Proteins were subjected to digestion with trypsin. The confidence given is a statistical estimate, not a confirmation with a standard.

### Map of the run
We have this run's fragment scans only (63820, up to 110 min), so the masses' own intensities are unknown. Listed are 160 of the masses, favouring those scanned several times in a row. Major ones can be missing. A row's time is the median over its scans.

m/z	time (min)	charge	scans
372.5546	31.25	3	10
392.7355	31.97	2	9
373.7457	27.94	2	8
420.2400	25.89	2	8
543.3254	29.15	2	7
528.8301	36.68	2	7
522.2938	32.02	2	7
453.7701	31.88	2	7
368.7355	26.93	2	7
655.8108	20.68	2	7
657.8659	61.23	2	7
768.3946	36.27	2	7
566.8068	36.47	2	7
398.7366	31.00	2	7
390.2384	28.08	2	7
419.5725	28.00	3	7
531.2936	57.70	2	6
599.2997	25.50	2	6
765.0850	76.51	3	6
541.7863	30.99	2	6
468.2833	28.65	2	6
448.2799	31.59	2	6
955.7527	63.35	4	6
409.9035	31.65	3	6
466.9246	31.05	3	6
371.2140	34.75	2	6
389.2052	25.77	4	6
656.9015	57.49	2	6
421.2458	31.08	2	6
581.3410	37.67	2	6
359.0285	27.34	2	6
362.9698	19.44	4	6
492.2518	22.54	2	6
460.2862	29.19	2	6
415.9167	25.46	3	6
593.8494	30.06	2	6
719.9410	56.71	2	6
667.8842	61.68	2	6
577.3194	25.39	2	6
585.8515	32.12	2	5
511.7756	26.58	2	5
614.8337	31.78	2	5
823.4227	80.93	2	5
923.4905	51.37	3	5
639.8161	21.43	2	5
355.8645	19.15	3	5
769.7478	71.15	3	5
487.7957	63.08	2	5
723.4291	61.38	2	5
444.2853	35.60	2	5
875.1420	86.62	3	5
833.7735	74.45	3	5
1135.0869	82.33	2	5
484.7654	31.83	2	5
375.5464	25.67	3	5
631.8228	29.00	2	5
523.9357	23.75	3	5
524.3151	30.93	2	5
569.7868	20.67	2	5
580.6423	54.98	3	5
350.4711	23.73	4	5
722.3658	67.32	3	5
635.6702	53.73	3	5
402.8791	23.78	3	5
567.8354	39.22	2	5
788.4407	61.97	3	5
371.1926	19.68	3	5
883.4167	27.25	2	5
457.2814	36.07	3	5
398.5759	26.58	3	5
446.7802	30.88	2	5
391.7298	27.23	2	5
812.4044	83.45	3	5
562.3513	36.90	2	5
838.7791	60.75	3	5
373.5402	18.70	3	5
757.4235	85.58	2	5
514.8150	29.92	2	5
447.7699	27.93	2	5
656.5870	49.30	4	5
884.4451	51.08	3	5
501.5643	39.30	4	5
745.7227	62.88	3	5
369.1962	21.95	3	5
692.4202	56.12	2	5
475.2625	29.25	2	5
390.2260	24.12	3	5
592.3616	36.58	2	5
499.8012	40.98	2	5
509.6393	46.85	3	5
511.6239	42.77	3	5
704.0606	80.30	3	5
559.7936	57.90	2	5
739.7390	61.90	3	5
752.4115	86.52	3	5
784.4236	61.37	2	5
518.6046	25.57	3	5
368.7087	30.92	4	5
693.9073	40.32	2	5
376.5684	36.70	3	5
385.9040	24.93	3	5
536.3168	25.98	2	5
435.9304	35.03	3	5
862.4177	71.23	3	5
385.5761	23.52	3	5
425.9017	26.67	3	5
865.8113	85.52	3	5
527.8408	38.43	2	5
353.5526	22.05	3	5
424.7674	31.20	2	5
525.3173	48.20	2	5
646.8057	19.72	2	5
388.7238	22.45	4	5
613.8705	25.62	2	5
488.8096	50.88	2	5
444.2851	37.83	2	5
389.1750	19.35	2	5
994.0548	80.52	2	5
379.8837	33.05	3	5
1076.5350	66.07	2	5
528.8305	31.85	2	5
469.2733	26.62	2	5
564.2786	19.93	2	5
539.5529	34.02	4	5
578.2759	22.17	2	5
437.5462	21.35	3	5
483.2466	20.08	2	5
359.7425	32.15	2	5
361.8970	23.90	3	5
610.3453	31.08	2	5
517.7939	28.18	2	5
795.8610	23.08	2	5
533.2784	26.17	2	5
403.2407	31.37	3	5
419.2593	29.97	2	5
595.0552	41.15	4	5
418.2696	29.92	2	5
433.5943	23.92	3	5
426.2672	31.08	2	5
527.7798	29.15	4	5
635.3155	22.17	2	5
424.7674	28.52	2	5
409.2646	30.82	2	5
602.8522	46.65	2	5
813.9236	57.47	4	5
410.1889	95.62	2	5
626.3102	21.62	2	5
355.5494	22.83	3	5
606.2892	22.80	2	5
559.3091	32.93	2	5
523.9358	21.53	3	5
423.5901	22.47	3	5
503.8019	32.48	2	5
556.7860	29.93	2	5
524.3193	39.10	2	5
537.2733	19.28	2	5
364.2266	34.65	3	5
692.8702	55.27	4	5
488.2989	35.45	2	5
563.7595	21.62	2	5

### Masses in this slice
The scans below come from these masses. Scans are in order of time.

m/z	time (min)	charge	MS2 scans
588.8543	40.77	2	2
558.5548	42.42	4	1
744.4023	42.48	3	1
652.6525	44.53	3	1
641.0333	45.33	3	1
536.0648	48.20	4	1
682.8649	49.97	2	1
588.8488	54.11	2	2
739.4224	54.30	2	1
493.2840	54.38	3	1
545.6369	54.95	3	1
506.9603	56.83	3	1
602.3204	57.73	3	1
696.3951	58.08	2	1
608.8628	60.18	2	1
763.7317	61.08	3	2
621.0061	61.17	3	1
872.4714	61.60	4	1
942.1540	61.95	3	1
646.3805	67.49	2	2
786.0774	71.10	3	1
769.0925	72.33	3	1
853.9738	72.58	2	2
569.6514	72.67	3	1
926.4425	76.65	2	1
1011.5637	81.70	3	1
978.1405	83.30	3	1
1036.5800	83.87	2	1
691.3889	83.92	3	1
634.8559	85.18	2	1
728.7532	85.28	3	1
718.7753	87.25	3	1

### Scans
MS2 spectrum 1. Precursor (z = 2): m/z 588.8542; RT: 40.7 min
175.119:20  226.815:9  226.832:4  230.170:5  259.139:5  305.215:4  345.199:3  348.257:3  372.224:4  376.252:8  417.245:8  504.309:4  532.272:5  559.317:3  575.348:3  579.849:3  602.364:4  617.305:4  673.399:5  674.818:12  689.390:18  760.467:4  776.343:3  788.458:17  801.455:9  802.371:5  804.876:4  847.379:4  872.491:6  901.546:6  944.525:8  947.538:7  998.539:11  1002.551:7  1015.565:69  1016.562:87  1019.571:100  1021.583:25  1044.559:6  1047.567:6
Top hit: [+304.2071]-AQAGGVLTR
How sure: high
Peak annotations:
175.119:20(y1)  226.815:9(?)  226.832:4(?)  230.170:5(?)  259.139:5(y2-NH3)  305.215:4(tag ion)  345.199:3(?)  348.257:3(a1)  372.224:4(y3-NH3)  376.252:8(b1)  417.245:8(?)  504.309:4(b2)  532.272:5(?)  559.317:3(?)  575.348:3(b3)  579.849:3(precursor-H2O^2)  602.364:4(y6)  617.305:4(?)  673.399:5(y7)  674.818:12(?)  689.390:18(b5)  760.467:4(a6)  776.343:3(?)  788.458:17(b6)  801.455:9(y8)  802.371:5(?)  804.876:4(?)  847.379:4(?)  872.491:6(?)  901.546:6(b7)  944.525:8(?)  947.538:7(?)  998.539:11(?)  1002.551:7(?)  1015.565:69(?)  1016.562:87(?)  1019.571:100(?)  1021.583:25(?)  1044.559:6(?)  1047.567:6(?)

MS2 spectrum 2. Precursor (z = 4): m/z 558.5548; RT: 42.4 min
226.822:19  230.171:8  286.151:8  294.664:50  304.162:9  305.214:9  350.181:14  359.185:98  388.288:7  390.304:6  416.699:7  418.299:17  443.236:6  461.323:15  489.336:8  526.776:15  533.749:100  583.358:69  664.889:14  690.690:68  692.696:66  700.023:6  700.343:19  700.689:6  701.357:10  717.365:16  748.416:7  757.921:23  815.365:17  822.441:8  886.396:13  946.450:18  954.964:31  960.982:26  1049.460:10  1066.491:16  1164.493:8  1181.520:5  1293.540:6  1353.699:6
Top hit: [+304.2071]-IAK[+304.2071]EDYADEQRER
How sure: high
Peak annotations:
226.822:19(?)  230.171:8(?)  286.151:8(y2-H2O)  294.664:50(y4^2)  304.162:9(y2)  305.214:9(tag ion)  350.181:14(y5-H2O^2)  359.185:98(y5^2)  388.288:7(?)  390.304:6(a1)  416.699:7(y6^2)  418.299:17(b1)  443.236:6(y3-NH3)  461.323:15(b3^2)  489.336:8(b2)  526.776:15(?)  533.749:100(y8^2)  583.358:69(b5^2)  664.889:14(b6^2)  690.690:68(?)  692.696:66(?)  700.023:6(?)  700.343:19(y5-NH3)  700.689:6(?)  701.357:10(?)  717.365:16(y5)  748.416:7(int. AK[+304.2071]ED)  757.921:23(b8^2)  815.365:17(y6-NH3)  822.441:8(b9^2)  886.396:13(y7-NH3)  946.450:18(?)  954.964:31(?)  960.982:26(?)  1049.460:10(y8-NH3)  1066.491:16(y8)  1164.493:8(y9-NH3)  1181.520:5(y9)  1293.540:6(y10-NH3)  1353.699:6(?)

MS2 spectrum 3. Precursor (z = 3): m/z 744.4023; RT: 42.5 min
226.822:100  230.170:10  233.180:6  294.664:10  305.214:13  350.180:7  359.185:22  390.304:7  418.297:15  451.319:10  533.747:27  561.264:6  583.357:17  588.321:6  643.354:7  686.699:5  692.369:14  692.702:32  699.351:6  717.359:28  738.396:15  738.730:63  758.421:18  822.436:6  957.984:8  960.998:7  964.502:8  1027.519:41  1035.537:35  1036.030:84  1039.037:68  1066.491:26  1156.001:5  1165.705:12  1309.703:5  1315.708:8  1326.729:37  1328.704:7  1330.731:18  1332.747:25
The same neutral mass as scan 2, at another charge and at about the same time. Shared peaks include scan 2's b1, b5^2, b9^2, y4^2, y5, y5^2, y8 and y8^2.
Top hit: [+304.2071]-IAK[+304.2071]EDYADEQRER
How sure: fairly high
Peak annotations:
226.822:100(?)  230.170:10(?)  233.180:6(?)  294.664:10(y4^2)  305.214:13(tag ion)  350.180:7(y5-H2O^2)  359.185:22(y5^2)  390.304:7(a1)  418.297:15(b1)  451.319:10(?)  533.747:27(y8^2)  561.264:6(?)  583.357:17(b5^2)  588.321:6(y4)  643.354:7(?)  686.699:5(?)  692.369:14(?)  692.702:32(?)  699.351:6(y5-H2O)  717.359:28(y5)  738.396:15(precursor-H2O^3)  738.730:63(precursor-NH3^3)  758.421:18(?)  822.436:6(b9^2)  957.984:8(?)  960.998:7(?)  964.502:8(?)  1027.519:41(?)  1035.537:35(?)  1036.030:84(?)  1039.037:68(?)  1066.491:26(y8)  1156.001:5(?)  1165.705:12(b5)  1309.703:5(?)  1315.708:8(?)  1326.729:37(?)  1328.704:7(?)  1330.731:18(?)  1332.747:25(?)

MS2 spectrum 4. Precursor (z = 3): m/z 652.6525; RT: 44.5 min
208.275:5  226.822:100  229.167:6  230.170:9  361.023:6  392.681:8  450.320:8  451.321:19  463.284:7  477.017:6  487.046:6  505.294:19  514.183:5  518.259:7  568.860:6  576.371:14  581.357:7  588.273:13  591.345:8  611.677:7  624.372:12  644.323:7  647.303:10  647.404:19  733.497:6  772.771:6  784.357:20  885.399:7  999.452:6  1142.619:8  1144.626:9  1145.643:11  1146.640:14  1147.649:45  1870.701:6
Top hit: [+304.2071]-ASLAM[+15.9949]YNTHEEVDR
How sure: medium
Competing matches: [+304.2071]-ASIAM[+15.9949]YNTHEEVDR - very low
Mass alone cannot separate the I and L versions.
Peak annotations for the first candidate:
208.275:5(?)  226.822:100(?)  229.167:6(?)  230.170:9(?)  361.023:6(?)  392.681:8(y6^2)  450.320:8(?)  451.321:19(?)  463.284:7(b2)  477.017:6(?)  487.046:6(?)  505.294:19(?)  514.183:5(?)  518.259:7(y4)  568.860:6(?)  576.371:14(b3)  581.357:7(?)  588.273:13(?)  591.345:8(?)  611.677:7(?)  624.372:12(?)  644.323:7(?)  647.303:10(y5)  647.404:19(b4)  733.497:6(?)  772.771:6(?)  784.357:20(y6)  885.399:7(y7)  999.452:6(y8)  1142.619:8(?)  1144.626:9(?)  1145.643:11(?)  1146.640:14(?)  1147.649:45(?)  1870.701:6(?)

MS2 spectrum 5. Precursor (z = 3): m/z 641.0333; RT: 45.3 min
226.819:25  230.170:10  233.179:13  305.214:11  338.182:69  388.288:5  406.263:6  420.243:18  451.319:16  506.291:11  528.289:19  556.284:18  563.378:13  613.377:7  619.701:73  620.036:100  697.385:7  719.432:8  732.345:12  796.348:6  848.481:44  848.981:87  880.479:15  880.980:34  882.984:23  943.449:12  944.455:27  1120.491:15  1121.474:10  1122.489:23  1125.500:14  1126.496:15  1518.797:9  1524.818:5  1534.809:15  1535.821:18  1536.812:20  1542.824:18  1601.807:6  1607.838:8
Top hit: [+304.2071]-DNM[+15.9949]DELK[+304.2071]K[+304.2071]
How sure: fairly high
Peak annotations:
226.819:25(?)  230.170:10(?)  233.179:13(?)  305.214:11(tag ion)  338.182:69(?)  388.288:5(?)  406.263:6(?)  420.243:18(b1)  451.319:16(y1)  506.291:11(a2)  528.289:19(?)  556.284:18(?)  563.378:13(y4^2)  613.377:7(?)  619.701:73(precursor-CH4SO^3)  620.036:100(precursor-CH4SO^3 M+1)  697.385:7(?)  719.432:8(?)  732.345:12(b4-CH4SO)  796.348:6(b4)  848.481:44(?)  848.981:87(?)  880.479:15(?)  880.980:34(?)  882.984:23(?)  943.449:12(?)  944.455:27(?)  1120.491:15(?)  1121.474:10(?)  1122.489:23(?)  1125.500:14(?)  1126.496:15(?)  1518.797:9(?)  1524.818:5(?)  1534.809:15(?)  1535.821:18(?)  1536.812:20(?)  1542.824:18(?)  1601.807:6(?)  1607.838:8(?)

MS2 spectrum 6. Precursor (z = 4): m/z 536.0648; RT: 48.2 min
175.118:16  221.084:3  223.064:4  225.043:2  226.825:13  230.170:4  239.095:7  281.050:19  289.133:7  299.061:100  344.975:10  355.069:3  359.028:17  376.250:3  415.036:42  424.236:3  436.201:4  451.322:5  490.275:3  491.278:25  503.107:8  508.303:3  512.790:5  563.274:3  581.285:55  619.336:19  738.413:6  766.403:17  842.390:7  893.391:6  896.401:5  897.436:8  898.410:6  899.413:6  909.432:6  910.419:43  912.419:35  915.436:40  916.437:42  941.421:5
Top hit: [+304.2071]-ANEDK[+304.2071]GAPDAIK[+304.2071]
How sure: fairly high
Peak annotations:
175.118:16(?)  221.084:3(?)  223.064:4(?)  225.043:2(?)  226.825:13(?)  230.170:4(?)  239.095:7(?)  281.050:19(?)  289.133:7(?)  299.061:100(?)  344.975:10(?)  355.069:3(?)  359.028:17(?)  376.250:3(b1)  415.036:42(?)  424.236:3(?)  436.201:4(?)  451.322:5(y1)  490.275:3(?)  491.278:25(?)  503.107:8(?)  508.303:3(y9^3)  512.790:5(?)  563.274:3(?)  581.285:55(?)  619.336:19(b3)  738.413:6(?)  766.403:17(?)  842.390:7(?)  893.391:6(?)  896.401:5(?)  897.436:8(?)  898.410:6(?)  899.413:6(?)  909.432:6(?)  910.419:43(?)  912.419:35(?)  915.436:40(?)  916.437:42(?)  941.421:5(?)

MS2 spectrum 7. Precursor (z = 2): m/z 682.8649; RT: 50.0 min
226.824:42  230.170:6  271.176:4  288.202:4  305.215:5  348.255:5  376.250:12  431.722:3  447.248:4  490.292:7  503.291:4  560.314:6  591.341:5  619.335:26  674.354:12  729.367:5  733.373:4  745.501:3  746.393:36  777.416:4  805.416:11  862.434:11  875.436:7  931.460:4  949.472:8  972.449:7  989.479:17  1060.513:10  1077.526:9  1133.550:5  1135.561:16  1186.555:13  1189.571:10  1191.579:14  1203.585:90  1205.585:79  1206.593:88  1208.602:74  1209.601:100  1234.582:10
Top hit: [+304.2071]-ANEWGSQIR
How sure: high
Peak annotations:
226.824:42(?)  230.170:6(?)  271.176:4(y2-NH3)  288.202:4(y2)  305.215:5(tag ion)  348.255:5(a1)  376.250:12(b1)  431.722:3(?)  447.248:4(?)  490.292:7(b2)  503.291:4(y4)  560.314:6(y5)  591.341:5(a3)  619.335:26(b3)  674.354:12(precursor-NH3^2)  729.367:5(y6-NH3)  733.373:4(?)  745.501:3(?)  746.393:36(y6)  777.416:4(a4)  805.416:11(b4)  862.434:11(b5)  875.436:7(y7)  931.460:4(b6-H2O)  949.472:8(b6)  972.449:7(y8-NH3)  989.479:17(y8)  1060.513:10(?)  1077.526:9(b7)  1133.550:5(?)  1135.561:16(?)  1186.555:13(?)  1189.571:10(?)  1191.579:14(?)  1203.585:90(?)  1205.585:79(?)  1206.593:88(?)  1208.602:74(?)  1209.601:100(?)  1234.582:10(?)

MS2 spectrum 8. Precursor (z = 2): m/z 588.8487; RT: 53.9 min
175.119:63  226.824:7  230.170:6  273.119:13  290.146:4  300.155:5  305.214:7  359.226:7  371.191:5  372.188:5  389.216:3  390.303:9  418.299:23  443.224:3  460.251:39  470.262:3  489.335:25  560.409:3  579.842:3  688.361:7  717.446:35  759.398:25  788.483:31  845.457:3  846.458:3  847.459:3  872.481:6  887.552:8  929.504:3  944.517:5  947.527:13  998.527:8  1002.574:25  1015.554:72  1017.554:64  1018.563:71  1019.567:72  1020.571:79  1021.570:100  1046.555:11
Top hit: [+304.2071]-LAVEAVDR
How sure: high
Peak annotations:
175.119:63(y1)  226.824:7(?)  230.170:6(?)  273.119:13(y2-NH3)  290.146:4(y2)  300.155:5(int. AVE)  305.214:7(tag ion)  359.226:7(?)  371.191:5(int. AVEA)  372.188:5(y3-NH3)  389.216:3(y3)  390.303:9(a1)  418.299:23(b1)  443.224:3(y4-NH3)  460.251:39(y4)  470.262:3(?)  489.335:25(b2)  560.409:3(a3)  579.842:3(precursor-H2O^2)  688.361:7(y6)  717.446:35(b4)  759.398:25(y7)  788.483:31(b5)  845.457:3(?)  846.458:3(?)  847.459:3(?)  872.481:6(?)  887.552:8(b6)  929.504:3(?)  944.517:5(?)  947.527:13(?)  998.527:8(?)  1002.574:25(b7)  1015.554:72(?)  1017.554:64(?)  1018.563:71(?)  1019.567:72(?)  1020.571:79(?)  1021.570:100(?)  1046.555:11(?)

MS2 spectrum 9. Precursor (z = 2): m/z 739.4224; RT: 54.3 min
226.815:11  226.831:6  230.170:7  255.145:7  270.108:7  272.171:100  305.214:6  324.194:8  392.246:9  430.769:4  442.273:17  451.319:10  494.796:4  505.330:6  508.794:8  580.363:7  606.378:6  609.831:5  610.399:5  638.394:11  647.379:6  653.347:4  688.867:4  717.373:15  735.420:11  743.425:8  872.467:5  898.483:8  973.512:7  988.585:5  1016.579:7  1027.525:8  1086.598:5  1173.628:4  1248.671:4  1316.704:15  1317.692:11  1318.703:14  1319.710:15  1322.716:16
Top hit: [+304.2071]-SLTEYEK[+304.2071]
How sure: high
Peak annotations:
226.815:11(?)  226.831:6(?)  230.170:7(?)  255.145:7(?)  270.108:7(?)  272.171:100(?)  305.214:6(tag ion)  324.194:8(?)  392.246:9(b1)  430.769:4(?)  442.273:17(?)  451.319:10(y1)  494.796:4(?)  505.330:6(b2)  508.794:8(?)  580.363:7(y2)  606.378:6(b3)  609.831:5(?)  610.399:5(?)  638.394:11(?)  647.379:6(?)  653.347:4(?)  688.867:4(?)  717.373:15(?)  735.420:11(b4)  743.425:8(y3)  872.467:5(y4)  898.483:8(b5)  973.512:7(y5)  988.585:5(?)  1016.579:7(?)  1027.525:8(b6)  1086.598:5(y6)  1173.628:4(?)  1248.671:4(?)  1316.704:15(?)  1317.692:11(?)  1318.703:14(?)  1319.710:15(?)  1322.716:16(?)

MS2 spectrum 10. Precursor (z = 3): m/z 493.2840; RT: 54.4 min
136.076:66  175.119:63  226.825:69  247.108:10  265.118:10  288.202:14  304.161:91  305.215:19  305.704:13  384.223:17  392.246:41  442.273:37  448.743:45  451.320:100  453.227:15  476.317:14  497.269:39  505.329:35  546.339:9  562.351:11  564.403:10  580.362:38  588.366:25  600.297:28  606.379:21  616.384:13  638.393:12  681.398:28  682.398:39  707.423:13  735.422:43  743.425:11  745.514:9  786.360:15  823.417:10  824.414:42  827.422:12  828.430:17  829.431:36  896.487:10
Same neutral mass as scan 9, in a different charge state and at about the same time. Recurring here: that scan's b1, b2, b3, b4, y1, y2 and y3.
Top hit: [+304.2071]-SLTEYEK[+304.2071]
How sure: high
Peak annotations:
136.076:66(imm. Y)  175.119:63(?)  226.825:69(?)  247.108:10(?)  265.118:10(?)  288.202:14(?)  304.161:91(?)  305.215:19(tag ion)  305.704:13(?)  384.223:17(?)  392.246:41(b1)  442.273:37(?)  448.743:45(?)  451.320:100(y1)  453.227:15(?)  476.317:14(?)  497.269:39(?)  505.329:35(b2)  546.339:9(?)  562.351:11(y2-H2O)  564.403:10(?)  580.362:38(y2)  588.366:25(b3-H2O)  600.297:28(?)  606.379:21(b3)  616.384:13(?)  638.393:12(?)  681.398:28(?)  682.398:39(?)  707.423:13(a4)  735.422:43(b4)  743.425:11(y3)  745.514:9(?)  786.360:15(?)  823.417:10(?)  824.414:42(?)  827.422:12(?)  828.430:17(?)  829.431:36(?)  896.487:10(?)

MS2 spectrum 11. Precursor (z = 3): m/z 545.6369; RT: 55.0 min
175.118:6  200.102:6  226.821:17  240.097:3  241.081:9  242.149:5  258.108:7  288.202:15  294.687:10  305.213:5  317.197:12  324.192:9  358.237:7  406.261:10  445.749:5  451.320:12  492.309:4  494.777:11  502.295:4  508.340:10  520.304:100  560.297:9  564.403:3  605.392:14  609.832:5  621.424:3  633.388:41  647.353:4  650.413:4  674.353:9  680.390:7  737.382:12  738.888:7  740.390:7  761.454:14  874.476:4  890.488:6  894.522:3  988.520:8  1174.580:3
Top hit: [+304.2071]-RADNLNMVELR
How sure: high
Peak annotations:
175.118:6(y1)  200.102:6(?)  226.821:17(?)  240.097:3(?)  241.081:9(?)  242.149:5(?)  258.108:7(?)  288.202:15(y2)  294.687:10(?)  305.213:5(tag ion)  317.197:12(?)  324.192:9(b3^2)  358.237:7(?)  406.261:10(?)  445.749:5(?)  451.320:12(?)  492.309:4(?)  494.777:11(b6^2)  502.295:4(?)  508.340:10(?)  520.304:100(?)  560.297:9(b7^2)  564.403:3(?)  605.392:14(?)  609.832:5(b8^2)  621.424:3(?)  633.388:41(?)  647.353:4(y5)  650.413:4(?)  674.353:9(b9^2)  680.390:7(?)  737.382:12(?)  738.888:7(?)  740.390:7(?)  761.454:14(?)  874.476:4(y7)  890.488:6(?)  894.522:3(?)  988.520:8(y8)  1174.580:3(y10)

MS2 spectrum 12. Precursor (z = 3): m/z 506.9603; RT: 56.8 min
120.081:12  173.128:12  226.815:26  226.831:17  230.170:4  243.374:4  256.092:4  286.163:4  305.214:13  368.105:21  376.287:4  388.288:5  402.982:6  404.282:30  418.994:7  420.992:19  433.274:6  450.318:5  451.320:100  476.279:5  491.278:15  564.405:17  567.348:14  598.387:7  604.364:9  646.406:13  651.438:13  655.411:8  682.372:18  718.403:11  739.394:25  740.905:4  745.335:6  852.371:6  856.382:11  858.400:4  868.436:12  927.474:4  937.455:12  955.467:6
Top hit: [+304.2071]-VYDGESLK[+304.2071]
How sure: high
Peak annotations:
120.081:12(?)  173.128:12(?)  226.815:26(?)  226.831:17(?)  230.170:4(?)  243.374:4(?)  256.092:4(?)  286.163:4(?)  305.214:13(tag ion)  368.105:21(?)  376.287:4(a1)  388.288:5(?)  402.982:6(?)  404.282:30(b1)  418.994:7(?)  420.992:19(?)  433.274:6(?)  450.318:5(?)  451.320:100(y1)  476.279:5(?)  491.278:15(?)  564.405:17(y2)  567.348:14(b2)  598.387:7(?)  604.364:9(?)  646.406:13(?)  651.438:13(y3)  655.411:8(?)  682.372:18(b3)  718.403:11(?)  739.394:25(b4)  740.905:4(?)  745.335:6(?)  852.371:6(?)  856.382:11(?)  858.400:4(?)  868.436:12(b5)  927.474:4(a6)  937.455:12(b6-H2O)  955.467:6(b6)

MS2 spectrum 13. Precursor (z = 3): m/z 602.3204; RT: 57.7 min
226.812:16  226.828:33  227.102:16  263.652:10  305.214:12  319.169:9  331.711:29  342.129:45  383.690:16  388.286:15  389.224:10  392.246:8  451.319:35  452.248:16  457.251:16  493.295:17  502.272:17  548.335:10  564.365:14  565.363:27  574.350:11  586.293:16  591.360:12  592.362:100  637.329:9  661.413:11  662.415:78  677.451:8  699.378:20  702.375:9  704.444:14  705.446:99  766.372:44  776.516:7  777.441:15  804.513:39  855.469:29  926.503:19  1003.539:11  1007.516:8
Top hit: [+304.2071]-M[+15.9949]GQEIAGVIEANPR
How sure: high
Peak annotations:
226.812:16(?)  226.828:33(?)  227.102:16(?)  263.652:10(?)  305.214:12(tag ion)  319.169:9(?)  331.711:29(?)  342.129:45(?)  383.690:16(?)  388.286:15(?)  389.224:10(?)  392.246:8(?)  451.319:35(?)  452.248:16(b1)  457.251:16(y4)  493.295:17(?)  502.272:17(?)  548.335:10(?)  564.365:14(?)  565.363:27(?)  574.350:11(?)  586.293:16(y5)  591.360:12(?)  592.362:100(?)  637.329:9(b3)  661.413:11(?)  662.415:78(?)  677.451:8(?)  699.378:20(y6)  702.375:9(b4-CH4SO)  704.444:14(?)  705.446:99(?)  766.372:44(b4)  776.516:7(?)  777.441:15(?)  804.513:39(?)  855.469:29(y8)  926.503:19(y9)  1003.539:11(?)  1007.516:8(b7)
Likely interfering peptide: [+304.2071]-STVIVPEDPNK[+304.2071], 3+, precursor 603.02. Ions: 451.32: y1 | 493.30: b2 | 565.36: y2 | 592.36: b3 | 662.42: y3 | 705.45: b4 | 777.44: y4 | 804.51: b5 | 1003.54: y6

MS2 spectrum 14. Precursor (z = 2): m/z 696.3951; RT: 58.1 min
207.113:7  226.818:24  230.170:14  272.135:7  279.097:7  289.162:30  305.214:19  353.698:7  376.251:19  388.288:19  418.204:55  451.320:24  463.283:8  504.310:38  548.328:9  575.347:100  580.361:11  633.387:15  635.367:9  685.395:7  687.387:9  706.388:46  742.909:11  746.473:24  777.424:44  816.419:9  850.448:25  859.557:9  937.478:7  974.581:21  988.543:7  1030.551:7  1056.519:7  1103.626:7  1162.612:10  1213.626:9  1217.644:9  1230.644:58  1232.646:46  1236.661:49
Top hit: [+304.2071]-GTIGLIDENR
How sure: high
Peak annotations:
207.113:7(?)  226.818:24(?)  230.170:14(?)  272.135:7(y2-NH3)  279.097:7(?)  289.162:30(y2)  305.214:19(tag ion)  353.698:7(?)  376.251:19(?)  388.288:19(?)  418.204:55(y3)  451.320:24(?)  463.283:8(b2)  504.310:38(?)  548.328:9(?)  575.347:100(?)  580.361:11(?)  633.387:15(b4)  635.367:9(?)  685.395:7(?)  687.387:9(precursor-H2O^2)  706.388:46(?)  742.909:11(?)  746.473:24(b5)  777.424:44(?)  816.419:9(y7)  850.448:25(?)  859.557:9(b6)  937.478:7(?)  974.581:21(b7)  988.543:7(?)  1030.551:7(y9)  1056.519:7(?)  1103.626:7(b8)  1162.612:10(?)  1213.626:9(?)  1217.644:9(?)  1230.644:58(?)  1232.646:46(?)  1236.661:49(?)

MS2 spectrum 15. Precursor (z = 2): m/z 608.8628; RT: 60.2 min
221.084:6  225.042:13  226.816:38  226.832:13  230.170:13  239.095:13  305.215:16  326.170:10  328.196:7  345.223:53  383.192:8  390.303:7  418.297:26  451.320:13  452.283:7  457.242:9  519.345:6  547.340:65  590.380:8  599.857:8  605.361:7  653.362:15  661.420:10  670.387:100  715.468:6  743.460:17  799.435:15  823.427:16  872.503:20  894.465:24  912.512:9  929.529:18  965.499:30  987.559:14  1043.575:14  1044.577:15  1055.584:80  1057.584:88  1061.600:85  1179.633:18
Top hit: [+304.2071]-LEPVEGLR
How sure: high
Peak annotations:
221.084:6(?)  225.042:13(?)  226.816:38(?)  226.832:13(?)  230.170:13(?)  239.095:13(?)  305.215:16(tag ion)  326.170:10(int. EPV)  328.196:7(y3-NH3)  345.223:53(y3)  383.192:8(int. PVEG)  390.303:7(a1)  418.297:26(b1)  451.320:13(?)  452.283:7(?)  457.242:9(y4-NH3)  519.345:6(a2)  547.340:65(b2)  590.380:8(?)  599.857:8(precursor-H2O^2)  605.361:7(?)  653.362:15(y6-NH3)  661.420:10(?)  670.387:100(y6)  715.468:6(a4)  743.460:17(b4)  799.435:15(y7)  823.427:16(?)  872.503:20(b5)  894.465:24(?)  912.512:9(?)  929.529:18(b6)  965.499:30(?)  987.559:14(?)  1043.575:14(?)  1044.577:15(?)  1055.584:80(?)  1057.584:88(?)  1061.600:85(?)  1179.633:18(?)

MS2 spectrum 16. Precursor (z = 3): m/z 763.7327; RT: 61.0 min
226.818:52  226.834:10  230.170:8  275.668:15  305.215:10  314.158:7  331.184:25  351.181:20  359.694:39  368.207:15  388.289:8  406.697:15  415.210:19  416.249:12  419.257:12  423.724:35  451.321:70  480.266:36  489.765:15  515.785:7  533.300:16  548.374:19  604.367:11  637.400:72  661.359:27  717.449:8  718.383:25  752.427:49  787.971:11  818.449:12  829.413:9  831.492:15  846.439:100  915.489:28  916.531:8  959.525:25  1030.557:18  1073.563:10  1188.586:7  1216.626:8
Top hit: [+304.2071]-NNQGQIAADGTYDWK[+304.2071]
How sure: high
Peak annotations:
226.818:52(?)  226.834:10(?)  230.170:8(?)  275.668:15(?)  305.215:10(tag ion)  314.158:7(?)  331.184:25(?)  351.181:20(?)  359.694:39(?)  368.207:15(y3-NH3^2)  388.289:8(?)  406.697:15(?)  415.210:19(?)  416.249:12(?)  419.257:12(b1)  423.724:35(?)  451.321:70(y1)  480.266:36(?)  489.765:15(?)  515.785:7(?)  533.300:16(b2)  548.374:19(?)  604.367:11(?)  637.400:72(y2)  661.359:27(b3)  717.449:8(?)  718.383:25(b4)  752.427:49(y3)  787.971:11(?)  818.449:12(a5)  829.413:9(b5-NH3)  831.492:15(?)  846.439:100(b5)  915.489:28(y4)  916.531:8(?)  959.525:25(b6)  1030.557:18(b7)  1073.563:10(y6)  1188.586:7(y7)  1216.626:8(b9)

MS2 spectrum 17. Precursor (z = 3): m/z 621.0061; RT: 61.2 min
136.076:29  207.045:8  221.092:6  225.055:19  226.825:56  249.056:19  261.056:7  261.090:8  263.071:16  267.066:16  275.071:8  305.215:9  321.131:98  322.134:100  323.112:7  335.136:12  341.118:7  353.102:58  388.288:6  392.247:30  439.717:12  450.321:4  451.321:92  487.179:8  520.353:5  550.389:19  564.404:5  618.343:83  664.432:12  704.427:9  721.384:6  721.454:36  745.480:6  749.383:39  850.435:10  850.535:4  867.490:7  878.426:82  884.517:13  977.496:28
Top hit: [+304.2071]-SPEMEVYGNVK[+304.2071]
How sure: high
Peak annotations:
136.076:29(imm. Y)  207.045:8(?)  221.092:6(int. YG)  225.055:19(?)  226.825:56(?)  249.056:19(?)  261.056:7(?)  261.090:8(int. EM)  263.071:16(?)  267.066:16(?)  275.071:8(?)  305.215:9(tag ion)  321.131:98(?)  322.134:100(?)  323.112:7(?)  335.136:12(int. YGN)  341.118:7(?)  353.102:58(?)  388.288:6(?)  392.247:30(b1)  439.717:12(?)  450.321:4(?)  451.321:92(y1)  487.179:8(?)  520.353:5(?)  550.389:19(y2)  564.404:5(?)  618.343:83(b3)  664.432:12(y3)  704.427:9(y4-NH3)  721.384:6(a4)  721.454:36(y4)  745.480:6(?)  749.383:39(b4)  850.435:10(a5)  850.535:4(?)  867.490:7(y5-NH3)  878.426:82(b5)  884.517:13(y5)  977.496:28(b6)

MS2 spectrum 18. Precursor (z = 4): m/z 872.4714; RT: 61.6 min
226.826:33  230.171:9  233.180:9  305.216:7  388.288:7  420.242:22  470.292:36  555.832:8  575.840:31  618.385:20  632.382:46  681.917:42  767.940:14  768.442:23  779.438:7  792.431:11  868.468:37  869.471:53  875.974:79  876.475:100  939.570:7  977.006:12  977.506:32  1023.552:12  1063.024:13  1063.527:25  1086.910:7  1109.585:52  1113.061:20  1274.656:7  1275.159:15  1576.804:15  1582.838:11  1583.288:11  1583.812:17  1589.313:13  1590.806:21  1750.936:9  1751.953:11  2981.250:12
Top hit: [+304.2071]-DSK[+304.2071]PNIVGDSDPASQQENEFLK[+304.2071]R
How sure: fairly high
Peak annotations:
226.826:33(?)  230.171:9(?)  233.180:9(?)  305.216:7(tag ion)  388.288:7(?)  420.242:22(b1)  470.292:36(b3^2)  555.832:8(y6^2)  575.840:31(b5^2)  618.385:20(?)  632.382:46(b6^2)  681.917:42(b7^2)  767.940:14(b9^2)  768.442:23(b9^2 M+1)  779.438:7(?)  792.431:11(?)  868.468:37(?)  869.471:53(?)  875.974:79(y12^2)  876.475:100(y12^2 M+1)  939.570:7(b3)  977.006:12(y14^2)  977.506:32(?)  1023.552:12(?)  1063.024:13(y16^2)  1063.527:25(y16^2 M+1)  1086.910:7(?)  1109.585:52(?)  1113.061:20(?)  1274.656:7(y20^2)  1275.159:15(y20^2 M+1)  1576.804:15(?)  1582.838:11(y10)  1583.288:11(?)  1583.812:17(?)  1589.313:13(?)  1590.806:21(?)  1750.936:9(y12)  1751.953:11(y12 M+1)  2981.250:12(?)

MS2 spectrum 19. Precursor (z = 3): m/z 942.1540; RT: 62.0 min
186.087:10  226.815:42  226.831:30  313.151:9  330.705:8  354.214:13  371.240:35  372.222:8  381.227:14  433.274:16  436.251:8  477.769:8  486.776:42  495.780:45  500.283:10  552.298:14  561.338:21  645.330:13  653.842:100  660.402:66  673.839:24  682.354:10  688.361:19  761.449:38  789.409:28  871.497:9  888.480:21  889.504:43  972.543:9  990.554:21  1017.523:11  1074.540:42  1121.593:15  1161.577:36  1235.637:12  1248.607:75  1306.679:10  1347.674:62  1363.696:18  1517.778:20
Top hit: [+304.2071]-QQVTQTMNAGIVSSGEVTSTEPVR at M+1
How sure: high
Peak annotations:
186.087:10(int. NA)  226.815:42(?)  226.831:30(?)  313.151:9(?)  330.705:8(?)  354.214:13(y3-NH3)  371.240:35(y3)  372.222:8(?)  381.227:14(?)  433.274:16(b1)  436.251:8(?)  477.769:8(?)  486.776:42(?)  495.780:45(?)  500.283:10(y4)  552.298:14(?)  561.338:21(?)  645.330:13(?)  653.842:100(?)  660.402:66(b3)  673.839:24(?)  682.354:10(?)  688.361:19(y6)  761.449:38(b4)  789.409:28(y7)  871.497:9(b5-H2O)  888.480:21(y8)  889.504:43(b5)  972.543:9(b6-H2O)  990.554:21(b6)  1017.523:11(y9)  1074.540:42(y10)  1121.593:15(b7)  1161.577:36(y11)  1235.637:12(b8)  1248.607:75(y12)  1306.679:10(b9)  1347.674:62(y13)  1363.696:18(b10)  1517.778:20(y15)

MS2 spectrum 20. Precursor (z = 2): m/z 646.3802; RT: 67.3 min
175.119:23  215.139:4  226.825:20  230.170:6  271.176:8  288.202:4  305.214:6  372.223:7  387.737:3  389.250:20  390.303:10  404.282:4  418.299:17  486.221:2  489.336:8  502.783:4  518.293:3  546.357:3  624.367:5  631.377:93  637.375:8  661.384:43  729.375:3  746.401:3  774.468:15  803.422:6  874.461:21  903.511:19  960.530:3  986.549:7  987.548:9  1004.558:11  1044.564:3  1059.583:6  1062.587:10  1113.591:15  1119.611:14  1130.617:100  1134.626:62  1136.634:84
Top hit: [+304.2071]-LAGDLETLR
How sure: high
Peak annotations:
175.119:23(y1)  215.139:4(int. TL)  226.825:20(?)  230.170:6(?)  271.176:8(y2-NH3)  288.202:4(y2)  305.214:6(tag ion)  372.223:7(y3-NH3)  387.737:3(?)  389.250:20(y3)  390.303:10(a1)  404.282:4(?)  418.299:17(b1)  486.221:2(?)  489.336:8(b2)  502.783:4(?)  518.293:3(y4)  546.357:3(b3)  624.367:5(?)  631.377:93(y5)  637.375:8(precursor-H2O^2)  661.384:43(b4)  729.375:3(y6-NH3)  746.401:3(y6)  774.468:15(b5)  803.422:6(y7)  874.461:21(y8)  903.511:19(b6)  960.530:3(?)  986.549:7(b7-H2O)  987.548:9(?)  1004.558:11(b7)  1044.564:3(?)  1059.583:6(?)  1062.587:10(?)  1113.591:15(?)  1119.611:14(?)  1130.617:100(?)  1134.626:62(?)  1136.634:84(?)

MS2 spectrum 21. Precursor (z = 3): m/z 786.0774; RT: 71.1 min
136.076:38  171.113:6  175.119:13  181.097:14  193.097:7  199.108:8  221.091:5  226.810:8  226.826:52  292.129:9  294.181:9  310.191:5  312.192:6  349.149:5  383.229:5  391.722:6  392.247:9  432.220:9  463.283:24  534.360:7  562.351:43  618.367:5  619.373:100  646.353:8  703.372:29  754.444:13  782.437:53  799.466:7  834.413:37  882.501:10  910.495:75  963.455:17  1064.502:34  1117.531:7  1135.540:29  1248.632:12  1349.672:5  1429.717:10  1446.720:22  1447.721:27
Top hit: [+304.2071]-SAVGYQPTLATEMGTLQER
How sure: high
Peak annotations:
136.076:38(imm. Y)  171.113:6(int. AV)  175.119:13(y1)  181.097:14(int. PT-H2O)  193.097:7(int. GY-CO)  199.108:8(int. PT)  221.091:5(int. GY)  226.810:8(?)  226.826:52(?)  292.129:9(int. YQ)  294.181:9(int. PTL-H2O)  310.191:5(?)  312.192:6(int. PTL)  349.149:5(int. GYQ)  383.229:5(int. PTLA)  391.722:6(?)  392.247:9(b1)  432.220:9(y3)  463.283:24(b2)  534.360:7(a3)  562.351:43(b3)  618.367:5(?)  619.373:100(b4)  646.353:8(y5)  703.372:29(y6)  754.444:13(a5)  782.437:53(b5)  799.466:7(?)  834.413:37(y7)  882.501:10(a6)  910.495:75(b6)  963.455:17(y8)  1064.502:34(y9)  1117.531:7(y10-H2O)  1135.540:29(y10)  1248.632:12(y11)  1349.672:5(y12)  1429.717:10(?)  1446.720:22(y13)  1447.721:27(y13 M+1)

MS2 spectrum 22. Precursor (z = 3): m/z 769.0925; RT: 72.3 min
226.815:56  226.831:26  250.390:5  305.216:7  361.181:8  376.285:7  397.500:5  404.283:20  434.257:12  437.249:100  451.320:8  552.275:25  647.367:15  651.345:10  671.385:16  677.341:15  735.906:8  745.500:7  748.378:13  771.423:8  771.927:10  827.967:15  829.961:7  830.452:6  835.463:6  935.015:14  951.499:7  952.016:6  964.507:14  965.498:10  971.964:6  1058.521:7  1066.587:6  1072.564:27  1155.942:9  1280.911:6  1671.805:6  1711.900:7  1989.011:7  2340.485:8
Top hit: [+304.2071]-VAGDK[+304.2071]FDEAIVN[+0.9840]YVR
How sure: high
Peak annotations:
226.815:56(?)  226.831:26(?)  250.390:5(?)  305.216:7(tag ion)  361.181:8(?)  376.285:7(a1)  397.500:5(?)  404.283:20(b1)  434.257:12(?)  437.249:100(y3)  451.320:8(?)  552.275:25(y4)  647.367:15(b4)  651.345:10(y5)  671.385:16(b7^2)  677.341:15(?)  735.906:8(b8^2)  745.500:7(?)  748.378:13(?)  771.423:8(b9^2)  771.927:10(b9^2 M+1)  827.967:15(b10^2)  829.961:7(y11^2)  830.452:6(?)  835.463:6(y7)  935.015:14(b12^2)  951.499:7(y14^2)  952.016:6(?)  964.507:14(y8)  965.498:10(?)  971.964:6(?)  1058.521:7(?)  1066.587:6(?)  1072.564:27(?)  1155.942:9(?)  1280.911:6(?)  1671.805:6(?)  1711.900:7(?)  1989.011:7(?)  2340.485:8(?)

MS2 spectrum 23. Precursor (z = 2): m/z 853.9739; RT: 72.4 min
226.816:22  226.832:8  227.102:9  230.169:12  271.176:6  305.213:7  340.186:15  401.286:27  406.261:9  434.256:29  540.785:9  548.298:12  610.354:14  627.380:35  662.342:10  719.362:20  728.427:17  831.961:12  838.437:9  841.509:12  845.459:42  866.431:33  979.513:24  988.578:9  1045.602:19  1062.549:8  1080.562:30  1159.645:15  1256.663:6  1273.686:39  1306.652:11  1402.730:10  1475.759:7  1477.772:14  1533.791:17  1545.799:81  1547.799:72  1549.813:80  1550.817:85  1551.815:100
Top hit: [+304.2071]-ENNGFITPEIIR
How sure: high
Peak annotations:
226.816:22(?)  226.832:8(?)  227.102:9(int. PE)  230.169:12(?)  271.176:6(y2-NH3)  305.213:7(tag ion)  340.186:15(int. PEI)  401.286:27(y3)  406.261:9(a1)  434.256:29(b1)  540.785:9(?)  548.298:12(b2)  610.354:14(y5-NH3)  627.380:35(y5)  662.342:10(b3)  719.362:20(b4)  728.427:17(y6)  831.961:12(?)  838.437:9(a5)  841.509:12(y7)  845.459:42(precursor-NH3^2)  866.431:33(b5)  979.513:24(b6)  988.578:9(y8)  1045.602:19(y9)  1062.549:8(b7-H2O)  1080.562:30(b7)  1159.645:15(y10)  1256.663:6(y11-NH3)  1273.686:39(y11)  1306.652:11(b9)  1402.730:10(?)  1475.759:7(?)  1477.772:14(?)  1533.791:17(?)  1545.799:81(?)  1547.799:72(?)  1549.813:80(?)  1550.817:85(?)  1551.815:100(?)

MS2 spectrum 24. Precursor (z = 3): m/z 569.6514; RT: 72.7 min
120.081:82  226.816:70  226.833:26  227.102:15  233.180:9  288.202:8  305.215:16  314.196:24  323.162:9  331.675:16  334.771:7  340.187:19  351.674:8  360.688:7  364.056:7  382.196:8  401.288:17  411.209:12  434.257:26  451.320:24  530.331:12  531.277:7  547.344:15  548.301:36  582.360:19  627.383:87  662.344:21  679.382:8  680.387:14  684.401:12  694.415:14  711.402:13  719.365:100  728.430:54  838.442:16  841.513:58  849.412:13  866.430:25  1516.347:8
The same neutral mass as scan 23, in a different charge state and at about the same time. The peaks in common include scan 23's b2, b3, b4, b5, y3, y5, y6 and y7.
Top hit: [+304.2071]-ENNGFITPEIIR
How sure: high
Peak annotations:
120.081:82(imm. F)  226.816:70(?)  226.833:26(?)  227.102:15(int. PE)  233.180:9(?)  288.202:8(y2)  305.215:16(tag ion)  314.196:24(y5^2)  323.162:9(?)  331.675:16(?)  334.771:7(?)  340.187:19(int. PEI)  351.674:8(?)  360.688:7(?)  364.056:7(?)  382.196:8(?)  401.288:17(y3)  411.209:12(?)  434.257:26(b1)  451.320:24(?)  530.331:12(y4)  531.277:7(b2-NH3)  547.344:15(?)  548.301:36(b2)  582.360:19(?)  627.383:87(y5)  662.344:21(b3)  679.382:8(?)  680.387:14(?)  684.401:12(?)  694.415:14(?)  711.402:13(y6-NH3)  719.365:100(b4)  728.430:54(y6)  838.442:16(a5)  841.513:58(y7)  849.412:13(b5-NH3)  866.430:25(b5)  1516.347:8(?)

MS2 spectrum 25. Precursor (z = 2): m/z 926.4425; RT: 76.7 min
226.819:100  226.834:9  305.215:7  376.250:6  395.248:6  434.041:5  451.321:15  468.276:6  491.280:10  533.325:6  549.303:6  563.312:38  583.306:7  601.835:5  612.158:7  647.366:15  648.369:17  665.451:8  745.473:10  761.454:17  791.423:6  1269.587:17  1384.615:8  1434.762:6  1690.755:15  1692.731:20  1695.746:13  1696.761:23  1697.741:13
Top hit: [+304.2071]-YDMSMEIDSLTSR
How sure: fairly high
Peak annotations:
226.819:100(?)  226.834:9(?)  305.215:7(tag ion)  376.250:6(?)  395.248:6(?)  434.041:5(?)  451.321:15(?)  468.276:6(b1)  491.280:10(?)  533.325:6(?)  549.303:6(?)  563.312:38(y5)  583.306:7(b2)  601.835:5(?)  612.158:7(?)  647.366:15(?)  648.369:17(?)  665.451:8(?)  745.473:10(?)  761.454:17(?)  791.423:6(y7)  1269.587:17(y11)  1384.615:8(y12)  1434.762:6(?)  1690.755:15(?)  1692.731:20(?)  1695.746:13(?)  1696.761:23(?)  1697.741:13(?)

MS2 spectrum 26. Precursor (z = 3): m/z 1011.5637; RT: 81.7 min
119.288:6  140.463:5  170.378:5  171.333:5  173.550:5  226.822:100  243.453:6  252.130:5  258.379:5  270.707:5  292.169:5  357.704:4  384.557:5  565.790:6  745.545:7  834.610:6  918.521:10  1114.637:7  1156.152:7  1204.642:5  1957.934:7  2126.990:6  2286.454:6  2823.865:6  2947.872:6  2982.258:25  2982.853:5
Top hit: not identified

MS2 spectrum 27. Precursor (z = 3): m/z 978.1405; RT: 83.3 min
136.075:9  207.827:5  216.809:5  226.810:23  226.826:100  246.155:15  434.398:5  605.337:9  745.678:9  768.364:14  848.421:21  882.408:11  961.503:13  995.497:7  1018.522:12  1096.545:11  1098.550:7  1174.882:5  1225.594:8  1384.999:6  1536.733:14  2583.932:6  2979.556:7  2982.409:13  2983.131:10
Top hit: [+304.2071]-WNNEIGYNTPDVETINPYFDAR
How sure: high
Peak annotations:
136.075:9(imm. Y)  207.827:5(?)  216.809:5(?)  226.810:23(?)  226.826:100(?)  246.155:15(y2)  434.398:5(?)  605.337:9(b2)  745.678:9(?)  768.364:14(y6)  848.421:21(b4)  882.408:11(y7)  961.503:13(b5)  995.497:7(y8)  1018.522:12(b6)  1096.545:11(y9)  1098.550:7(?)  1174.882:5(?)  1225.594:8(y10)  1384.999:6(?)  1536.733:14(y13)  2583.932:6(?)  2979.556:7(?)  2982.409:13(?)  2983.131:10(?)

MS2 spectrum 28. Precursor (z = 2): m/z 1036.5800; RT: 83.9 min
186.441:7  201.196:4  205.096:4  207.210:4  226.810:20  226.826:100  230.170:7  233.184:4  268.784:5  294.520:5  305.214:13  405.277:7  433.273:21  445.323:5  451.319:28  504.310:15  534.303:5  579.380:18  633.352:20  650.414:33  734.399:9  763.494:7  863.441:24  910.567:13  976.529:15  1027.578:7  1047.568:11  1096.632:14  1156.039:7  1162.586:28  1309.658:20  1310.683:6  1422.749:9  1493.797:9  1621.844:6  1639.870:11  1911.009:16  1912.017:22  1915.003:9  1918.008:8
Top hit: [+304.2071]-QAETEIADFIAQK[+304.2071]
How sure: high
Peak annotations:
186.441:7(?)  201.196:4(?)  205.096:4(?)  207.210:4(?)  226.810:20(?)  226.826:100(?)  230.170:7(?)  233.184:4(?)  268.784:5(?)  294.520:5(?)  305.214:13(tag ion)  405.277:7(a1)  433.273:21(b1)  445.323:5(?)  451.319:28(y1)  504.310:15(b2)  534.303:5(?)  579.380:18(y2)  633.352:20(b3)  650.414:33(y3)  734.399:9(b4)  763.494:7(y4)  863.441:24(b5)  910.567:13(y5)  976.529:15(b6)  1027.578:7(precursor-H2O^2)  1047.568:11(b7)  1096.632:14(y7)  1156.039:7(?)  1162.586:28(b8)  1309.658:20(b9)  1310.683:6(?)  1422.749:9(b10)  1493.797:9(?)  1621.844:6(b12)  1639.870:11(y12)  1911.009:16(?)  1912.017:22(?)  1915.003:9(?)  1918.008:8(?)

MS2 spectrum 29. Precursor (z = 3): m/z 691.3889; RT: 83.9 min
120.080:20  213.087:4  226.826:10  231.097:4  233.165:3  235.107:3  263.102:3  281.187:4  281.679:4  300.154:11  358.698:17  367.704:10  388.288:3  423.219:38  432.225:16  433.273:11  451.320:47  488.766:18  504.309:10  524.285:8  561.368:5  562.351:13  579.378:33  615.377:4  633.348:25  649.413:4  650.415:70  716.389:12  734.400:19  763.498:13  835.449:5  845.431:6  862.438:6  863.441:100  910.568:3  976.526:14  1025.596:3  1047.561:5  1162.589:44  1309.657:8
The same neutral mass as scan 28, in a different charge state and at about the same time. Shared peaks include scan 28's b7, b8, b9, y1, y2, y3, y4 and y5.
Top hit: [+304.2071]-QAETEIADFIAQK[+304.2071]
How sure: high
Peak annotations:
120.080:20(imm. F)  213.087:4(int. ET-H2O)  226.826:10(?)  231.097:4(int. ET)  233.165:3(?)  235.107:3(int. DF-CO)  263.102:3(int. DF)  281.187:4(?)  281.679:4(y2-NH3^2)  300.154:11(int. IAD)  358.698:17(?)  367.704:10(?)  388.288:3(?)  423.219:38(?)  432.225:16(?)  433.273:11(b1)  451.320:47(y1)  488.766:18(?)  504.309:10(b2)  524.285:8(?)  561.368:5(y2-H2O)  562.351:13(y2-NH3)  579.378:33(y2)  615.377:4(?)  633.348:25(b3)  649.413:4(?)  650.415:70(y3)  716.389:12(b4-H2O)  734.400:19(b4)  763.498:13(y4)  835.449:5(a5)  845.431:6(b5-H2O)  862.438:6(?)  863.441:100(b5)  910.568:3(y5)  976.526:14(b6)  1025.596:3(y6)  1047.561:5(b7)  1162.589:44(b8)  1309.657:8(b9)

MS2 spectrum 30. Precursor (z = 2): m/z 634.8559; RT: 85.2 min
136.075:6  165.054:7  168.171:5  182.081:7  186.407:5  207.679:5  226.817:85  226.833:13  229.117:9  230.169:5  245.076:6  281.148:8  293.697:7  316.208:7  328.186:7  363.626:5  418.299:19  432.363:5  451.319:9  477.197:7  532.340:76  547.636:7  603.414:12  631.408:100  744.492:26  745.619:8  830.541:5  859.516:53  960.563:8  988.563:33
Top hit: [+304.2071]-INVLDEVY
How sure: high
Peak annotations:
136.075:6(imm. Y)  165.054:7(?)  168.171:5(?)  182.081:7(y1)  186.407:5(?)  207.679:5(?)  226.817:85(?)  226.833:13(?)  229.117:9(int. LD)  230.169:5(?)  245.076:6(int. DE)  281.148:8(y2)  293.697:7(?)  316.208:7(?)  328.186:7(int. VLD)  363.626:5(?)  418.299:19(b1)  432.363:5(?)  451.319:9(?)  477.197:7(?)  532.340:76(b2)  547.636:7(?)  603.414:12(a3)  631.408:100(b3)  744.492:26(b4)  745.619:8(?)  830.541:5(?)  859.516:53(b5)  960.563:8(a6)  988.563:33(b6)

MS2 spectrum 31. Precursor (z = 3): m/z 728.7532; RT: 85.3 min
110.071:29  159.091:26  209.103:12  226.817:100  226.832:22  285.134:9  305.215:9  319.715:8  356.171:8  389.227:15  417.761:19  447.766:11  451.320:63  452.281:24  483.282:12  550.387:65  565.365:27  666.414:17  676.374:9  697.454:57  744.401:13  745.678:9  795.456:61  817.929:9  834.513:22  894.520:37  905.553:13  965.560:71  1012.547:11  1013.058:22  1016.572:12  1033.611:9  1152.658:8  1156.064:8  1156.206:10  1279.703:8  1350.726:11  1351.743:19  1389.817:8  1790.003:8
Top hit: [+304.2071]-FITEVAWQAHFVK[+304.2071]
How sure: high
Peak annotations:
110.071:29(imm. H)  159.091:26(imm. W)  209.103:12(int. AH)  226.817:100(?)  226.832:22(?)  285.134:9(int. HF)  305.215:9(tag ion)  319.715:8(?)  356.171:8(int. AHF)  389.227:15(?)  417.761:19(y4^2)  447.766:11(?)  451.320:63(y1)  452.281:24(b1)  483.282:12(?)  550.387:65(y2)  565.365:27(b2)  666.414:17(b3)  676.374:9(?)  697.454:57(y3)  744.401:13(b10^2)  745.678:9(?)  795.456:61(b4)  817.929:9(b11^2)  834.513:22(y4)  894.520:37(b5)  905.553:13(y5)  965.560:71(b6)  1012.547:11(?)  1013.058:22(?)  1016.572:12(y6-NH3)  1033.611:9(y6)  1152.658:8(?)  1156.064:8(?)  1156.206:10(?)  1279.703:8(b8)  1350.726:11(b9)  1351.743:19(?)  1389.817:8(?)  1790.003:8(?)

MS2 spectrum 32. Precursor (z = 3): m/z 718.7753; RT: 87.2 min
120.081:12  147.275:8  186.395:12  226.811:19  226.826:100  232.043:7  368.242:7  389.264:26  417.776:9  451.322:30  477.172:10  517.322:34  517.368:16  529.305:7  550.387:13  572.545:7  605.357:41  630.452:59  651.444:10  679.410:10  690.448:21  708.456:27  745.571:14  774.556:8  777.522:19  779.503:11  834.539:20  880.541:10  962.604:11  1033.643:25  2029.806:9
Top hit: [+304.2071]-VLLFGQAIQTAGTVK[+304.2071]
How sure: high
Peak annotations:
120.081:12(imm. F)  147.275:8(?)  186.395:12(?)  226.811:19(?)  226.826:100(?)  232.043:7(?)  368.242:7(?)  389.264:26(?)  417.776:9(?)  451.322:30(y1)  477.172:10(?)  517.322:34(?)  517.368:16(b2)  529.305:7(?)  550.387:13(y2)  572.545:7(?)  605.357:41(?)  630.452:59(b3)  651.444:10(y3)  679.410:10(?)  690.448:21(y4-H2O)  708.456:27(y4)  745.571:14(?)  774.556:8(?)  777.522:19(b4)  779.503:11(y5)  834.539:20(b5)  880.541:10(y6)  962.604:11(b6)  1033.643:25(b7)  2029.806:9(?)

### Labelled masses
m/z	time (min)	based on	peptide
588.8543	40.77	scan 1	[+304.2071]-AQAGGVLTR
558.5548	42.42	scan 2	[+304.2071]-IAK[+304.2071]EDYADEQRER
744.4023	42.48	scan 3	[+304.2071]-IAK[+304.2071]EDYADEQRER
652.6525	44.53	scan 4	[+304.2071]-ASLAM[+15.9949]YNTHEEVDR (I or L uncertain)
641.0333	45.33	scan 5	[+304.2071]-DNM[+15.9949]DELK[+304.2071]K[+304.2071]
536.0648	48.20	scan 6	[+304.2071]-ANEDK[+304.2071]GAPDAIK[+304.2071]
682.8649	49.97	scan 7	[+304.2071]-ANEWGSQIR
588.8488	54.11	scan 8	[+304.2071]-LAVEAVDR
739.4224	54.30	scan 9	[+304.2071]-SLTEYEK[+304.2071]
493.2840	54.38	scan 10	[+304.2071]-SLTEYEK[+304.2071]
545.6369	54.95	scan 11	[+304.2071]-RADNLNMVELR
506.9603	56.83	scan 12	[+304.2071]-VYDGESLK[+304.2071]
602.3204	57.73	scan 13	[+304.2071]-M[+15.9949]GQEIAGVIEANPR
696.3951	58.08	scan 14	[+304.2071]-GTIGLIDENR
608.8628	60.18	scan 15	[+304.2071]-LEPVEGLR
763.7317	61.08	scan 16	[+304.2071]-NNQGQIAADGTYDWK[+304.2071]
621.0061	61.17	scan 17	[+304.2071]-SPEMEVYGNVK[+304.2071]
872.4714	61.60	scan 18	[+304.2071]-DSK[+304.2071]PNIVGDSDPASQQENEFLK[+304.2071]R
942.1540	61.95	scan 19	[+304.2071]-QQVTQTMNAGIVSSGEVTSTEPVR at M+1
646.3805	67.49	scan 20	[+304.2071]-LAGDLETLR
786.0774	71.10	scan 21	[+304.2071]-SAVGYQPTLATEMGTLQER
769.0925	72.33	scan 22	[+304.2071]-VAGDK[+304.2071]FDEAIVN[+0.9840]YVR
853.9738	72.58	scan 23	[+304.2071]-ENNGFITPEIIR
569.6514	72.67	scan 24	[+304.2071]-ENNGFITPEIIR
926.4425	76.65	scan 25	[+304.2071]-YDMSMEIDSLTSR
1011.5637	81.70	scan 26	unlabelled
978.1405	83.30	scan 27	[+304.2071]-WNNEIGYNTPDVETINPYFDAR
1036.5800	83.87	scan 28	[+304.2071]-QAETEIADFIAQK[+304.2071]
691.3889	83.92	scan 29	[+304.2071]-QAETEIADFIAQK[+304.2071]
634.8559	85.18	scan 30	[+304.2071]-INVLDEVY
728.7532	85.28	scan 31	[+304.2071]-FITEVAWQAHFVK[+304.2071]
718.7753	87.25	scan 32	[+304.2071]-VLLFGQAIQTAGTVK[+304.2071]